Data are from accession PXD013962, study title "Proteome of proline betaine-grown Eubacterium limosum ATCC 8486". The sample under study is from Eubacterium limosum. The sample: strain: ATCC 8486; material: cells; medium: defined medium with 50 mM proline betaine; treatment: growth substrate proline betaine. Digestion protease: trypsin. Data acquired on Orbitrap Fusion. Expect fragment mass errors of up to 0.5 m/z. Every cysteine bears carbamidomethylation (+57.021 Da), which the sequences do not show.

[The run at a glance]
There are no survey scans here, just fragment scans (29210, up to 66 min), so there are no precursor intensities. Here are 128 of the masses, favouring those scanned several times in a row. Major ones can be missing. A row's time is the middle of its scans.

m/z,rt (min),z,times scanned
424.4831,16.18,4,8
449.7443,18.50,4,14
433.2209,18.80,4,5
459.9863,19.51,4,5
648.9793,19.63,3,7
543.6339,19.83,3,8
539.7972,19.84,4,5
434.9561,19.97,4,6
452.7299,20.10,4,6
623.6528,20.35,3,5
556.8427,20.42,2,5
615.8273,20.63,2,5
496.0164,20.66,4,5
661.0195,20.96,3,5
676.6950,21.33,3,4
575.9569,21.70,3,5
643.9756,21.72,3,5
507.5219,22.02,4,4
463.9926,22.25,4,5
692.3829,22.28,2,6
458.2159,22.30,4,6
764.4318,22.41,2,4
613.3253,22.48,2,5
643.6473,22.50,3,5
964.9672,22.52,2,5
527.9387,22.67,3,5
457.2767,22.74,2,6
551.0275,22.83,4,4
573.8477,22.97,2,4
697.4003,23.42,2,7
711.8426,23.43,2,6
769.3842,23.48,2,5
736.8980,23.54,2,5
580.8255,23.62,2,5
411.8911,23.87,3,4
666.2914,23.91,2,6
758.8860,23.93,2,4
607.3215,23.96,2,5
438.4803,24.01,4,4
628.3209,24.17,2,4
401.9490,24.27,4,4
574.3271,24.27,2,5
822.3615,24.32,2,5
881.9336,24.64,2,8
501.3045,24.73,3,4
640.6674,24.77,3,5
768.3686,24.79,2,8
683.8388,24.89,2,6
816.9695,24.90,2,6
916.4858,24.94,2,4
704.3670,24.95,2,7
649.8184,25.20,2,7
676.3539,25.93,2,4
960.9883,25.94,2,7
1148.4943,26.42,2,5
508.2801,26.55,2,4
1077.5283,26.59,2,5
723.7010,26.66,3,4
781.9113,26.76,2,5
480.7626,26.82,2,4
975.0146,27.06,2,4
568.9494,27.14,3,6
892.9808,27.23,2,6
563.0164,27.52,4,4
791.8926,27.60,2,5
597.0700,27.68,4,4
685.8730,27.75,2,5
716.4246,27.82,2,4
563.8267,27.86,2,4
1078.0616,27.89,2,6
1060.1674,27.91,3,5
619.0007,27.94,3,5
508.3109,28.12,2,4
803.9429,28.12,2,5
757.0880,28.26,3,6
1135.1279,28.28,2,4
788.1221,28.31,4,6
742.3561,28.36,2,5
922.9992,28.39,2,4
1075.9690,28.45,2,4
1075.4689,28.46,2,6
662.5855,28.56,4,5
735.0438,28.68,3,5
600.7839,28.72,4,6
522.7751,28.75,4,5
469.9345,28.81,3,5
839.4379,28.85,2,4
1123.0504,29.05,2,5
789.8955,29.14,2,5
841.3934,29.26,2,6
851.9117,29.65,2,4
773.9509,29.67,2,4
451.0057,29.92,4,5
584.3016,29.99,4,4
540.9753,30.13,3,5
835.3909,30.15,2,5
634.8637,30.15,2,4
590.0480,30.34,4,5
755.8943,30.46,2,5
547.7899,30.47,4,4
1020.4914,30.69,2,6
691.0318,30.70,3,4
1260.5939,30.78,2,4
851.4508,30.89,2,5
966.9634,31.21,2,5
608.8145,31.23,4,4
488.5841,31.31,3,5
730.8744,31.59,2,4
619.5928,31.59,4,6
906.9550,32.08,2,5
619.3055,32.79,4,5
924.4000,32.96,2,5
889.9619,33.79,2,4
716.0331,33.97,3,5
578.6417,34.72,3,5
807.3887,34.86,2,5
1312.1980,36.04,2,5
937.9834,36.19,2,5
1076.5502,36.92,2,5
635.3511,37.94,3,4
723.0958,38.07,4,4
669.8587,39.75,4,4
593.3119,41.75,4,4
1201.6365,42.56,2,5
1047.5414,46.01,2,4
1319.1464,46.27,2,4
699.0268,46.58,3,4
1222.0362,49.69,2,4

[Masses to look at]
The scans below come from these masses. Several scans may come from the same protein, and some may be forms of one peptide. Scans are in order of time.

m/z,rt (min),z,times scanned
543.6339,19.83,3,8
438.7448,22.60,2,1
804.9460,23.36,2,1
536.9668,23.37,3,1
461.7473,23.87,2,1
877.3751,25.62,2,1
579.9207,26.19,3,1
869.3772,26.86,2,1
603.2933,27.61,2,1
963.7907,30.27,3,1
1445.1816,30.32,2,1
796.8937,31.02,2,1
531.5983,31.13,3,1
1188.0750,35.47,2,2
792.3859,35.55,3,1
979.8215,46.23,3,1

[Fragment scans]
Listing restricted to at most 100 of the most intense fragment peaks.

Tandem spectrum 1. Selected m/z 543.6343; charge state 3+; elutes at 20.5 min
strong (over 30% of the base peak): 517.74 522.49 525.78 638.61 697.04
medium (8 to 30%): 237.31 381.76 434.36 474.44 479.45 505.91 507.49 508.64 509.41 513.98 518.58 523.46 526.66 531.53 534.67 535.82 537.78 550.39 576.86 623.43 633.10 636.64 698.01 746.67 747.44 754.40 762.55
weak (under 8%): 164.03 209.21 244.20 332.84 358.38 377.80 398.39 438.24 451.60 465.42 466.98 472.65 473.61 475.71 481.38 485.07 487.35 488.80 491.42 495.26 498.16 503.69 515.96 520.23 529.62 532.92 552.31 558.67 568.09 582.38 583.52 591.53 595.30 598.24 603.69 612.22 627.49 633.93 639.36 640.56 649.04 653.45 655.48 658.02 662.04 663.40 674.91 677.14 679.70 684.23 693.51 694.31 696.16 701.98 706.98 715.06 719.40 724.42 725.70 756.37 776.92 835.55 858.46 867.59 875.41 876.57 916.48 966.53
Peak assignments:
- 244.20: y2
- 495.26: y4
- 582.38: y5
- 653.45: y6
- 754.40: y7
- 867.59: y8
- 434.36: y8^2
- 966.53: y9
- 633.10: y13^2
- 697.04: y15^2
- 746.67: y16^2
- 237.31: b2
- 550.39: b7
- 663.40: b8
- 762.55: b9
- 381.76: b9^2
- 636.64: b14^2
- 531.53: y10-H2O^2
- 537.78: parent-H2O^3
- 583.52: y5+i
Potential peptides: {"HVGAAGGIVITASHNPK": "99%"}
Protein: Phosphoglucomutase (B2M23_05965, A0AAC9W2L6)

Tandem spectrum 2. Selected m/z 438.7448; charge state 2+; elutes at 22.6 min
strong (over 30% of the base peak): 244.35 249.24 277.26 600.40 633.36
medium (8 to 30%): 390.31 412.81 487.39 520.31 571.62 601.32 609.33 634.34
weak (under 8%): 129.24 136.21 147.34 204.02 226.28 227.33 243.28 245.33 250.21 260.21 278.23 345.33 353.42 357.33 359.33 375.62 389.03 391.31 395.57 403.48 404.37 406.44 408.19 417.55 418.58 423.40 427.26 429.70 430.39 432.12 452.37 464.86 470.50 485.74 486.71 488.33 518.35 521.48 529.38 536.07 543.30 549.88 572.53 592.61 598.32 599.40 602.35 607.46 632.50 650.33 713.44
Peak assignments:
- 487.39: y5
- 600.40: y6
- 357.33: y7^2
- 277.26: b2
- 390.31: b3
- 518.35: b5
- 633.36: b6
- 226.28: y2-H2O
- 249.24: a2
- 244.35: y2 or y5^2
- 391.31: b3+i
- 488.33: y5+i
- 601.32: y6+i
- 634.34: b6+i
Potential peptides: {"YLLGADPK": "99%"}
Protein: Phosphoglucomutase (B2M23_05965, A0AAC9W2L6)

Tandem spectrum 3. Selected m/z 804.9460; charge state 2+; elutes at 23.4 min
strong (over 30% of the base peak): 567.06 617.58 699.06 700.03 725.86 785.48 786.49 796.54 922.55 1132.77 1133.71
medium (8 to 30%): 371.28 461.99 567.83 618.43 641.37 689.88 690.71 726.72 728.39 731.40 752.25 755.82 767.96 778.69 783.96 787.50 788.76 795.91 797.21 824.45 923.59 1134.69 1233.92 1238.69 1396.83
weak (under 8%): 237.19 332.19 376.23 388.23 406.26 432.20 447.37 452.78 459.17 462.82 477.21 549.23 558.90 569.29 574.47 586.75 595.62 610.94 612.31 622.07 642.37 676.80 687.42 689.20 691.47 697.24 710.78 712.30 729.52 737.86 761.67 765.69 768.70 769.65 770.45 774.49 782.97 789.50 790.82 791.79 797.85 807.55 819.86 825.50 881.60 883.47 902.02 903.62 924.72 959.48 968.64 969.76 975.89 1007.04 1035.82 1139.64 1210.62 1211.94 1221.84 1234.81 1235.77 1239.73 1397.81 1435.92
Peak assignments:
- 371.28: y3
- 641.37: y6
- 728.39: y7
- 785.48: y8
- 922.55: y9
- 461.99: y9^2
- 1132.77: y11
- 567.06: y11^2
- 617.58: y12^2
- 1396.83: y13
- 699.06: y13^2
- 376.23: b3
- 477.21: b4
- 574.47: b5
- 687.42: b6
- 824.45: b7
- 881.60: b8
- 968.64: b9
- 1139.64: b11
- 1238.69: b12
- 689.88: y13-H2O^2
- 795.91: parent-H2O^2
- 642.37: y6+i
- 729.52: y7+i
- 786.49: y8+i
- 825.50: b7+i
- 923.59: y9+i
- 1133.71: y11+i
- 1239.73: b12+i
- 1397.81: y13+i
Potential peptides: {"VIYTPIHGSGNVPVR": "99%"}
Protein: Phosphoglucomutase (B2M23_05965, A0AAC9W2L6)

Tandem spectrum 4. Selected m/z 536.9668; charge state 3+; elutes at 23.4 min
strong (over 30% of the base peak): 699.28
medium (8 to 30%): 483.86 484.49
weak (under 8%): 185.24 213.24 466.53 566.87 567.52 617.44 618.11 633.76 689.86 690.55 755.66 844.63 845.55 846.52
Same neutral mass as scan 3, at another charge and at about the same time. Recurring here: scan 3's y11^2, y12^2 and y13^2.
Peak assignments:
- 566.87: y11^2
- 617.44: y12^2
- 699.28: y13^2
- 213.24: b2
- 484.49: b9^2
- 689.86: y13-H2O^2
- 185.24: a2
Potential peptides: {"VIYTPIHGSGNVPVR": "90%"}
Protein: Phosphoglucomutase (B2M23_05965, A0AAC9W2L6)

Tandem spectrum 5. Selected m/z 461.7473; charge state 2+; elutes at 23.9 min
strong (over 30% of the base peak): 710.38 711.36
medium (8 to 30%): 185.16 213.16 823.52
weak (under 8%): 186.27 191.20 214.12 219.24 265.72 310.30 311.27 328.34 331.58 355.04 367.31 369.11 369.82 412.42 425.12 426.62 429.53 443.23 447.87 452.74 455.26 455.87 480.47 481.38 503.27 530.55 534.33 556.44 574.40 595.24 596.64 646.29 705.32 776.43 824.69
Peak assignments:
- 367.31: y3
- 710.38: y6
- 823.52: y7
- 213.16: b2
- 328.34: b3
- 556.44: b5
- 185.16: a2
- 452.74: parent-H2O^2
- 711.36: y6+i
- 824.69: y7+i
Potential peptides: {"VLDDLGYK": "99%"}
Protein: Phosphoglucomutase (B2M23_05965, A0AAC9W2L6)

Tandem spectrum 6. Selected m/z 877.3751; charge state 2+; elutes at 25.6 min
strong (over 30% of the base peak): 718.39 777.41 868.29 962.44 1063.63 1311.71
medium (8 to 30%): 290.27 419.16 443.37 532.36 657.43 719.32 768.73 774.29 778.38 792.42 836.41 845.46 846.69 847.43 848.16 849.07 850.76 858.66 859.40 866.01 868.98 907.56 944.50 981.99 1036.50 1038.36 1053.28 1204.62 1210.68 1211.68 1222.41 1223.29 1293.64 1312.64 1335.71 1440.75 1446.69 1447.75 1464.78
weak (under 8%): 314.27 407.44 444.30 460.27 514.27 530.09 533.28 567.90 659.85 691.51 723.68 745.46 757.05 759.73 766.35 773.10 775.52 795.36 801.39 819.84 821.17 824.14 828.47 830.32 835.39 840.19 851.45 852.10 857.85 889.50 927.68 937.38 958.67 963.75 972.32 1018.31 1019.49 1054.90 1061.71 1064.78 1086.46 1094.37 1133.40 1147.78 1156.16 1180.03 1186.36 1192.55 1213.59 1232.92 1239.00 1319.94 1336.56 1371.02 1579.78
Peak assignments:
- 290.27: y2
- 419.16: y3
- 532.36: y4
- 718.39: y6
- 847.43: y7
- 962.44: y8
- 1063.63: y9
- 1210.68: y10
- 1311.71: y11
- 1440.75: y12
- 777.41: y13^2
- 314.27: b3
- 443.37: b4
- 691.51: b6
- 792.42: b7
- 907.56: b8
- 1036.50: b9
- 1222.41: b11
- 1335.71: b12
- 1464.78: b13
- 1579.78: b14
- 514.27: y4-H2O
- 944.50: y8-H2O
- 1192.55: y10-H2O
- 1293.64: y11-H2O
- 774.29: b7-H2O
- 889.50: b8-H2O
- 1204.62: b11-H2O
- 1446.69: b13-H2O
- 868.29: parent-H2O^2
- 533.28: y4+i
- 719.32: y6+i
- 1064.78: y9+i
- 1211.68: y10+i
- 1223.29: b11+i
- 1312.64: y11+i
- 1336.56: b12+i
Potential peptides: {"AELETM[+15.9949]TDEGEIEDR": "99%"}
Protein: Phosphoglucomutase (B2M23_05965, A0AAC9W2L6)

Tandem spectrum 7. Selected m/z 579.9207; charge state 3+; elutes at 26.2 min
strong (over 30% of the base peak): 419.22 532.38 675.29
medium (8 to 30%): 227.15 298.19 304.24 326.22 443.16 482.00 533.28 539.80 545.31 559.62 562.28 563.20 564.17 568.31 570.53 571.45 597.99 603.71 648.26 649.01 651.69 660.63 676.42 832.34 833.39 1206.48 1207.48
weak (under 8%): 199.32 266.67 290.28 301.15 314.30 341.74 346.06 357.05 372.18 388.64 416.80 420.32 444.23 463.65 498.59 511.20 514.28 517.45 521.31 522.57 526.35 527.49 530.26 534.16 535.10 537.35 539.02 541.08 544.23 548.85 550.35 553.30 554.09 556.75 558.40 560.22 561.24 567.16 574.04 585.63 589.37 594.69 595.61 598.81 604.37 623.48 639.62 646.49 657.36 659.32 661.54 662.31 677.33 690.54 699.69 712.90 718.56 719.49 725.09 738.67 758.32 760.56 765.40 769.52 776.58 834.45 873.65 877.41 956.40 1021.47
Against scan 6, the neutral mass is about 16.00 Da lighter. Recurring here: scan 6's b3, b4 and y3. Shifted by that mass: scan 6's b6 to 675.29, b11 to 1206.48.
Peak assignments:
- 419.22: y3
- 482.00: y8^2
- 597.99: y10^2
- 648.26: y11^2
- 712.90: y12^2
- 314.30: b3
- 443.16: b4
- 544.23: b5
- 675.29: b6
- 1206.48: b11
- 603.71: b11^2
- 660.63: b12^2
- 514.28: y4-H2O
- 758.32: b7-H2O
- 532.38: y9^2 or y4
- 420.32: y3+i
- 676.42: b6+i
- 1207.48: b11+i
Potential peptides: {"AELETMTDEGEIEDR": "99%"}
Protein: Phosphoglucomutase (B2M23_05965, A0AAC9W2L6)

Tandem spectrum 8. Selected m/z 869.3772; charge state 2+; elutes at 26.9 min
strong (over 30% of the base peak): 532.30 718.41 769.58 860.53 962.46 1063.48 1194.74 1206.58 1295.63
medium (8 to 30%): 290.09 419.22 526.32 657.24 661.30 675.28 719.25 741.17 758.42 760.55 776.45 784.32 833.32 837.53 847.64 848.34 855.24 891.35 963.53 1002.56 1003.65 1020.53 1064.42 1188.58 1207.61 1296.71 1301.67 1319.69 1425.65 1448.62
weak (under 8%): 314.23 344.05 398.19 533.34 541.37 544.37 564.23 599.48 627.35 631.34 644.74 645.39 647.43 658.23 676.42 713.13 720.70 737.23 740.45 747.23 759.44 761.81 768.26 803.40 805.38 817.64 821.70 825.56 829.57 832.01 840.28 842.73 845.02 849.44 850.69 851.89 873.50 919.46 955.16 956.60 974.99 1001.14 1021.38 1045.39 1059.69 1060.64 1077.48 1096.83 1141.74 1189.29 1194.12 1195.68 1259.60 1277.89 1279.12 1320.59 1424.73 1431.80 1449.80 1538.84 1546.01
The same neutral mass as scan 7, in a different charge state. Recurring here: scan 7's b3, b5, b6, b11 and y3.
Peak assignments:
- 290.09: y2
- 419.22: y3
- 532.30: y4
- 661.30: y5
- 718.41: y6
- 847.64: y7
- 962.46: y8
- 1063.48: y9
- 1194.74: y10
- 1295.63: y11
- 1424.73: y12
- 769.58: y13^2
- 314.23: b3
- 544.37: b5
- 675.28: b6
- 776.45: b7
- 891.35: b8
- 1020.53: b9
- 1077.48: b10
- 1206.58: b11
- 1319.69: b12
- 1448.62: b13
- 760.55: y13-H2O^2
- 526.32: b5-H2O
- 657.24: b6-H2O
- 758.42: b7-H2O
- 873.50: b8-H2O
- 1002.56: b9-H2O
- 1188.58: b11-H2O
- 1301.67: b12-H2O
- 647.43: a6
- 860.53: parent-H2O^2
- 533.34: y4+i
- 658.23: b6-H2O+i
- 676.42: b6+i
- 719.25: y6+i
- 759.44: b7-H2O+i
- 963.53: y8+i
- 1003.65: b9-H2O+i
- 1021.38: b9+i
- 1064.42: y9+i
- 1195.68: y10+i
- 1207.61: b11+i
- 1296.71: y11+i
- 1320.59: b12+i
- 1449.80: b13+i
Potential peptides: {"AELETMTDEGEIEDR": "99%"}
Protein: Phosphoglucomutase (B2M23_05965, A0AAC9W2L6)

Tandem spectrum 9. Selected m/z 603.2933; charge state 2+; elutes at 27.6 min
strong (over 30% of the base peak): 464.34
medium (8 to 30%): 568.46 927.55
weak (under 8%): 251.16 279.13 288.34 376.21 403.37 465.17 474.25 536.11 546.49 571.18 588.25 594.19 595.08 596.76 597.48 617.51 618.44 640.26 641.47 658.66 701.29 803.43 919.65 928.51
Peak assignments:
- 288.34: y2
- 403.37: y3
- 474.25: y4
- 588.25: y5
- 701.29: y6
- 927.55: y8
- 464.34: y8^2
- 803.43: b7
- 251.16: a2
- 928.51: y8+i
Potential peptides: {"DYPELNADLR": "99%"}
Protein: Phosphoglucomutase (B2M23_05965, A0AAC9W2L6)

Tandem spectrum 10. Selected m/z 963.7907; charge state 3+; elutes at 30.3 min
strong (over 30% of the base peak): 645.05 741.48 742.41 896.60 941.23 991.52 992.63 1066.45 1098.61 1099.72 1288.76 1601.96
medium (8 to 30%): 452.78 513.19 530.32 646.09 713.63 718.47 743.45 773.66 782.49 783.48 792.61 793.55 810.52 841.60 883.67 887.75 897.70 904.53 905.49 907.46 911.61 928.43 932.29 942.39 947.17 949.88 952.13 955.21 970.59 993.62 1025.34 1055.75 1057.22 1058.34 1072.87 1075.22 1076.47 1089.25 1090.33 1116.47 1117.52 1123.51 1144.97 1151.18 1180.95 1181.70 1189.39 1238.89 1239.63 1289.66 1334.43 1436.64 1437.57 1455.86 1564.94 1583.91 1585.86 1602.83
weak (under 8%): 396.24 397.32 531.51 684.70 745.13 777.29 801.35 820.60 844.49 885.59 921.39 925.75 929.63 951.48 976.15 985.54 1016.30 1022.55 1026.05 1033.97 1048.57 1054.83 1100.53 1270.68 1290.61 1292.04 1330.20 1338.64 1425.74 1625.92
Peak assignments:
- 530.32: y4
- 741.48: y6
- 904.53: y7
- 452.78: y7^2
- 991.52: y8
- 1288.76: y11
- 645.05: y11^2
- 718.47: y12^2
- 896.60: y16^2
- 1025.34: y18^2
- 1089.25: y19^2
- 1189.39: y21^2
- 1238.89: y22^2
- 1338.64: y24^2
- 713.63: b7
- 841.60: b8
- 970.59: b9
- 1098.61: b10
- 684.70: b13^2
- 1601.96: b15
- 1075.22: b20^2
- 1180.95: b22^2
- 1270.68: y11-H2O
- 396.24: b4-H2O
- 397.32: b4-NH3
- 792.61: b15-H2O^2
- 941.23: b18-H2O^2
- 1066.45: b20-H2O^2
- 742.41: y6+i
- 992.63: y8+i
- 1099.72: b10+i
- 1289.66: y11+i
- 1602.83: b15+i
Potential peptides: {"NVTVVAEQEQPDGSFPTVSYPNPEER": "99%"}
Protein: Phosphoglucomutase (B2M23_05965, A0AAC9W2L6)

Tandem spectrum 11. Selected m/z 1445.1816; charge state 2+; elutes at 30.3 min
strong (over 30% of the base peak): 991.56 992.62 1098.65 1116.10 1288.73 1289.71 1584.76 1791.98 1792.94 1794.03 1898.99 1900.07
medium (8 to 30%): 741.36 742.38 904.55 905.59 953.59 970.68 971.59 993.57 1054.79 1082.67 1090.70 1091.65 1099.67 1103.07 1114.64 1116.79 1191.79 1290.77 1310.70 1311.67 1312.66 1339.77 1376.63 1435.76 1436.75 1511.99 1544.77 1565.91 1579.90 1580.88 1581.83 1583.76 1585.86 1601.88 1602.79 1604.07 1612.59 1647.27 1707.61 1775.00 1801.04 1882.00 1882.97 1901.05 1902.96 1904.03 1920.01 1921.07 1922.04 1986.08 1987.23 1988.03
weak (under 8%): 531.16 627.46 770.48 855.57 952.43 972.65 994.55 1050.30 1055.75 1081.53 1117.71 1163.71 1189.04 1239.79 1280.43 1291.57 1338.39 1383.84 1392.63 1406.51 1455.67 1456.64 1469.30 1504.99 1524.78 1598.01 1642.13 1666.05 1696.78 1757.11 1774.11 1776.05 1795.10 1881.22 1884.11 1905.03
Same neutral mass as scan 10, at another charge and at about the same time. Shared peaks include that scan's b9, b10, b15, y6, y7, y8, y11 and y21^2.
Peak assignments:
- 741.36: y6
- 904.55: y7
- 991.56: y8
- 1090.70: y9
- 1191.79: y10
- 1288.73: y11
- 1435.76: y12
- 1579.90: y14
- 1791.98: y16
- 1920.01: y17
- 1189.04: y21^2
- 970.68: b9
- 1098.65: b10
- 1310.70: b12
- 1601.88: b15
- 1898.99: b18
- 1986.08: b19
- 627.46: y5-NH3
- 1902.96: y17-NH3
- 952.43: b9-H2O
- 953.59: b9-NH3
- 1081.53: b10-NH3
- 1583.76: b15-H2O
- 1882.00: b18-NH3
- 1339.77: a13
- 992.62: y8+i
- 1091.65: y9+i
- 1099.67: b10+i
- 1289.71: y11+i
- 1580.88: y14+i
- 1602.79: b15+i
- 1882.97: b18-NH3+i
- 1900.07: b18+i
- 1921.07: y17+i
- 1987.23: b19+i
Potential peptides: {"NVTVVAEQEQPDGSFPTVSYPNPEER": "90%"}
Protein: Phosphoglucomutase (B2M23_05965, A0AAC9W2L6)

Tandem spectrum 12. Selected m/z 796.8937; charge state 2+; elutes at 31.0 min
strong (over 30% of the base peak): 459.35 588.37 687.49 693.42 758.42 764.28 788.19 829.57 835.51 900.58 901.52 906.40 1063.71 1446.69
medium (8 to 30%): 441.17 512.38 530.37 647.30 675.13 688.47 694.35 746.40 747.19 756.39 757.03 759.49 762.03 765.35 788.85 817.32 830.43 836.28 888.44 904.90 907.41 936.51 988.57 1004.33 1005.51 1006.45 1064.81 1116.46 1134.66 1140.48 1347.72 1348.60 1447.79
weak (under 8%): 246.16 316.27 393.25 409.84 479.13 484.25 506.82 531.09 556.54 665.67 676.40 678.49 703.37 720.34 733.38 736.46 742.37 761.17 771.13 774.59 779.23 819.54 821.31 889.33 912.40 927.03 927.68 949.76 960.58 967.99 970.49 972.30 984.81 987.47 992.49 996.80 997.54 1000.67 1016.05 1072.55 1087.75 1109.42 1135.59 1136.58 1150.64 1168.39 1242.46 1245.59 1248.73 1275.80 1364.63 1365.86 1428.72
Peak assignments:
- 246.16: y2
- 459.35: y4
- 588.37: y5
- 687.49: y6
- 758.42: y7
- 829.57: y8
- 900.58: y9
- 1063.71: y10
- 1134.66: y11
- 530.37: b5
- 693.42: b6
- 764.28: b7
- 835.51: b8
- 906.40: b9
- 1005.51: b10
- 1248.73: b12
- 1446.69: b14
- 441.17: b4-H2O
- 512.38: b5-H2O
- 746.40: b7-H2O
- 817.32: b8-H2O
- 888.44: b9-H2O
- 987.47: b10-H2O
- 1116.46: b11-H2O
- 1428.72: b14-H2O
- 316.27: a3
- 1347.72: b13 or y13-NH3
- 788.19: parent-H2O^2
- 688.47: y6+i
- 694.35: b6+i
- 759.49: y7+i
- 765.35: b7+i
- 830.43: y8+i
- 889.33: b9-H2O+i
- 901.52: y9+i
- 907.41: b9+i
- 1006.45: b10+i
- 1064.81: y10+i
- 1135.59: y11+i
- 1447.79: b14+i
Potential peptides: {"EVDDAYAAAVENVVK": "99%"}
Protein: Phosphoglucomutase (B2M23_05965, A0AAC9W2L6)

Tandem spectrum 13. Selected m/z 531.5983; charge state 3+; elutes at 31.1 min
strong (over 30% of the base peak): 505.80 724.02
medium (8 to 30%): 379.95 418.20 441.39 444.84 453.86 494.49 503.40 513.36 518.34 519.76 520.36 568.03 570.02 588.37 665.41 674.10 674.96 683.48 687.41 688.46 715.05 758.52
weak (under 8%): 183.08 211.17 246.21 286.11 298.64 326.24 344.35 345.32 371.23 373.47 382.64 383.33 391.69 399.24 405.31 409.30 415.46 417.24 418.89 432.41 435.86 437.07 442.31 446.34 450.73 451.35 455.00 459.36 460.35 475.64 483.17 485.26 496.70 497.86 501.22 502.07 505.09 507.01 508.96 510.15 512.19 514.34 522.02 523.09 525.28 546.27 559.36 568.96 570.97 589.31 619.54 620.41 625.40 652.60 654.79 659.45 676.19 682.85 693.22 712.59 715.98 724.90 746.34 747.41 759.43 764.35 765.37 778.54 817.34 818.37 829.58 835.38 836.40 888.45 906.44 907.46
The same neutral mass as scan 12, at another charge and at about the same time. The peaks in common include scan 12's b7, b8, b9, y2, y5, y6, y7 and y8.
Peak assignments:
- 246.21: y2
- 588.37: y5
- 687.41: y6
- 758.52: y7
- 379.95: y7^2
- 829.58: y8
- 693.22: b6
- 764.35: b7
- 835.38: b8
- 418.20: b8^2
- 906.44: b9
- 453.86: b9^2
- 503.40: b10^2
- 724.02: b14^2
- 444.84: b9-H2O^2
- 494.49: b10-H2O^2
- 715.05: b14-H2O^2
- 568.03: y11^2 or b11^2
- 665.41: b13-H2O^2 or a6
- 674.10: y13-H2O^2 or b13^2
- 589.31: y5+i
- 688.46: y6+i
- 759.43: y7+i
- 765.37: b7+i
- 836.40: b8+i
- 907.46: b9+i
Potential peptides: {"EVDDAYAAAVENVVK": "99%"}
Protein: Phosphoglucomutase (B2M23_05965, A0AAC9W2L6)

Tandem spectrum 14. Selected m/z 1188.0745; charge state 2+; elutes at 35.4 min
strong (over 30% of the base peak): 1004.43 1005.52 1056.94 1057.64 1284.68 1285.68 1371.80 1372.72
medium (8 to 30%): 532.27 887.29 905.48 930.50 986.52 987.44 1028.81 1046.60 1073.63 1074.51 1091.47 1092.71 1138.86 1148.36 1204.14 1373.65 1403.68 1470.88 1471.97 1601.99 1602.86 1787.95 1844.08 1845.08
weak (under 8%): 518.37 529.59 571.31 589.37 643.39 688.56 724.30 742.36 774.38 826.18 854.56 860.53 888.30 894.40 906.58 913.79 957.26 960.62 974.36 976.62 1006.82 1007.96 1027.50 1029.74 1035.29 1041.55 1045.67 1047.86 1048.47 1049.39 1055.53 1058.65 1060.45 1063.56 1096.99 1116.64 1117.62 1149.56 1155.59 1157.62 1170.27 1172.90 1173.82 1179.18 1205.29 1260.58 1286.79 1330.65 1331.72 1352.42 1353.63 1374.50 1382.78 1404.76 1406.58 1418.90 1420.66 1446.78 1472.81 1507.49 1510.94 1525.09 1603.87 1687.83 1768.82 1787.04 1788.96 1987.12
Peak assignments:
- 518.37: y4
- 688.56: y6
- 930.50: y8
- 1045.67: y9
- 1116.64: y10
- 1284.68: y12
- 1371.80: y13
- 1470.88: y14
- 1601.99: y15
- 1844.08: y18
- 1028.81: y20^2
- 1056.94: y21^2
- 1138.86: y22^2
- 532.27: b5
- 774.38: b8
- 905.48: b9
- 1004.43: b10
- 1091.47: b11
- 1330.65: b14
- 1687.83: b17
- 1987.12: b20
- 1027.50: y9-H2O
- 887.29: b9-H2O
- 986.52: b10-H2O
- 1073.63: b11-H2O
- 976.62: a10
- 1063.56: a11
- 1179.18: parent-H2O^2
- 906.58: b9+i
- 1005.52: b10+i
- 1117.62: y10+i
- 1285.68: y12+i
- 1331.72: b14+i
- 1372.72: y13+i
- 1471.97: y14+i
Potential peptides: {"VYGPDGGQMVSPAADELVAEIEK": "99%"}
Protein: Phosphoglucomutase (B2M23_05965, A0AAC9W2L6)

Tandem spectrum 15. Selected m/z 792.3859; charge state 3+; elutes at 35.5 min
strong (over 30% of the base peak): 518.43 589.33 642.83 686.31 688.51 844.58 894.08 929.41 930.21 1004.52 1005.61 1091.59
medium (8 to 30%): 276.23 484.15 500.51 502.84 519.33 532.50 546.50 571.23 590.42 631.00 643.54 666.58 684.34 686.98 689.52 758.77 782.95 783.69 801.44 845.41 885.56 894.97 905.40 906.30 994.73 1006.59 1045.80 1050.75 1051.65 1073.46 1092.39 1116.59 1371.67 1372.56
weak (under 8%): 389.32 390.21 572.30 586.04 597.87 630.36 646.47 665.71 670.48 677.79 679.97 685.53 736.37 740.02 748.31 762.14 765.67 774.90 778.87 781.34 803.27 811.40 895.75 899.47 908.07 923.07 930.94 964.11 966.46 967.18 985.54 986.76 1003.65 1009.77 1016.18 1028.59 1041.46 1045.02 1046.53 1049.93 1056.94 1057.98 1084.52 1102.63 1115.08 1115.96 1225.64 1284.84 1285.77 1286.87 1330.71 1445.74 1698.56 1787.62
Same neutral mass as scan 14, at another charge and at about the same time. The peaks in common include that scan's b11, b14, y4, y6, y9, y10, y12 and y13.
Peak assignments:
- 276.23: y2
- 389.32: y3
- 518.43: y4
- 688.51: y6
- 1045.80: y9
- 1116.59: y10
- 1284.84: y12
- 642.83: y12^2
- 1371.67: y13
- 686.31: y13^2
- 532.50: b5
- 646.47: b7
- 905.40: b9
- 1004.52: b10
- 502.84: b10^2
- 1091.59: b11
- 546.50: b11^2
- 630.36: b13^2
- 1330.71: b14
- 1445.74: b15
- 844.58: b17^2
- 929.41: b19^2
- 1050.75: b21^2
- 1115.08: b22^2
- 670.48: y6-H2O
- 1073.46: b11-H2O
- 778.87: b16-H2O^2
- 571.23: b6-H2O or y5-H2O
- 589.33: y5 or b6
- 801.44: y7 or y15^2
- 894.08: y17^2 or b18^2
- 519.33: y4+i
- 689.52: y6+i
- 906.30: b9+i
- 1005.61: b10+i
- 1092.39: b11+i
- 1372.56: y13+i
Potential peptides: {"VYGPDGGQMVSPAADELVAEIEK": "99%"}
Protein: Phosphoglucomutase (B2M23_05965, A0AAC9W2L6)

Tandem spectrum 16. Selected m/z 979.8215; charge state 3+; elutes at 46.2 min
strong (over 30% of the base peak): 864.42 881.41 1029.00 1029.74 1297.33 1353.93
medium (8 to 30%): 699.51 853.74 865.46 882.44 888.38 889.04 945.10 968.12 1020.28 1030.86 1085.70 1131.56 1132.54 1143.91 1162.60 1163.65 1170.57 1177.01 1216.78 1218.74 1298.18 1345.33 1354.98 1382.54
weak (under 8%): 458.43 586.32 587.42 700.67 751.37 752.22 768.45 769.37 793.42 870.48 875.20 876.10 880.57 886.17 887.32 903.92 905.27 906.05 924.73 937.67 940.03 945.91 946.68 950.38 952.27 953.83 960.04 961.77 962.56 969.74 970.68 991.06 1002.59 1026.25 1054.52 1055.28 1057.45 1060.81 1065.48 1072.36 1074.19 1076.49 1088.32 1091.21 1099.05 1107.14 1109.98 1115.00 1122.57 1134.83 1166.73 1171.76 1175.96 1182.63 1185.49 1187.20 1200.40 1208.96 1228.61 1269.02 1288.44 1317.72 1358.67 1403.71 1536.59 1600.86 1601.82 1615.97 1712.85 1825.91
Peak assignments:
- 458.43: y4
- 586.32: y5
- 699.51: y6
- 1002.59: y9
- 1131.56: y10
- 888.38: y16^2
- 1029.00: y19^2
- 1085.70: y20^2
- 1216.78: y22^2
- 881.41: b7
- 1162.60: b10
- 1054.52: b19^2
- 1177.01: b21^2
- 1297.33: b23^2
- 1353.93: b24^2
- 1382.54: b25^2
- 870.48: y8-NH3
- 1020.28: y19-H2O^2
- 751.37: b6-NH3
- 864.42: b7-NH3
- 700.67: y6+i
- 865.46: b7-NH3+i
- 882.44: b7+i
- 1132.54: y10+i
- 1163.65: b10+i
Potential peptides: {"IDNYFDIPLANMQTAVEDGMIQIIGR": "99%"}
Protein: Phosphoglucomutase (B2M23_05965, A0AAC9W2L6)

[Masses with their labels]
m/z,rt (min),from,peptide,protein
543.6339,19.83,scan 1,HVGAAGGIVITASHNPK,Phosphoglucomutase (A0AAC9W2L6)
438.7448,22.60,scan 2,YLLGADPK,Phosphoglucomutase (A0AAC9W2L6)
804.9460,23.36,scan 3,VIYTPIHGSGNVPVR,Phosphoglucomutase (A0AAC9W2L6)
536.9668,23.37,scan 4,VIYTPIHGSGNVPVR,Phosphoglucomutase (A0AAC9W2L6)
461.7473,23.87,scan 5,VLDDLGYK,Phosphoglucomutase (A0AAC9W2L6)
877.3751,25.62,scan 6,AELETM[+15.9949]TDEGEIEDR,Phosphoglucomutase (A0AAC9W2L6)
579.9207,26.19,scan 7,AELETMTDEGEIEDR,Phosphoglucomutase (A0AAC9W2L6)
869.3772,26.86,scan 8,AELETMTDEGEIEDR,Phosphoglucomutase (A0AAC9W2L6)
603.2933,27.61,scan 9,DYPELNADLR,Phosphoglucomutase (A0AAC9W2L6)
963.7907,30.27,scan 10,NVTVVAEQEQPDGSFPTVSYPNPEER,Phosphoglucomutase (A0AAC9W2L6)
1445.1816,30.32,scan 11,NVTVVAEQEQPDGSFPTVSYPNPEER,Phosphoglucomutase (A0AAC9W2L6)
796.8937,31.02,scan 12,EVDDAYAAAVENVVK,Phosphoglucomutase (A0AAC9W2L6)
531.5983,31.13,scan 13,EVDDAYAAAVENVVK,Phosphoglucomutase (A0AAC9W2L6)
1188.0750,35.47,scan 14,VYGPDGGQMVSPAADELVAEIEK,Phosphoglucomutase (A0AAC9W2L6)
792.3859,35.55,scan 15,VYGPDGGQMVSPAADELVAEIEK,Phosphoglucomutase (A0AAC9W2L6)
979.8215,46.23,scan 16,IDNYFDIPLANMQTAVEDGMIQIIGR,Phosphoglucomutase (A0AAC9W2L6)

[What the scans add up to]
- Scans 1, 2, 3, 4, 5, 6, 7, 8, 9, 10, 11, 12, 13, 14, 15 and 16: 10 peptides of Phosphoglucomutase (B2M23_05965, A0AAC9W2L6). These scans cover residues 12-36, 74-81, 133-149, 156-219, 228-242 and 244-277 of its 567 residues.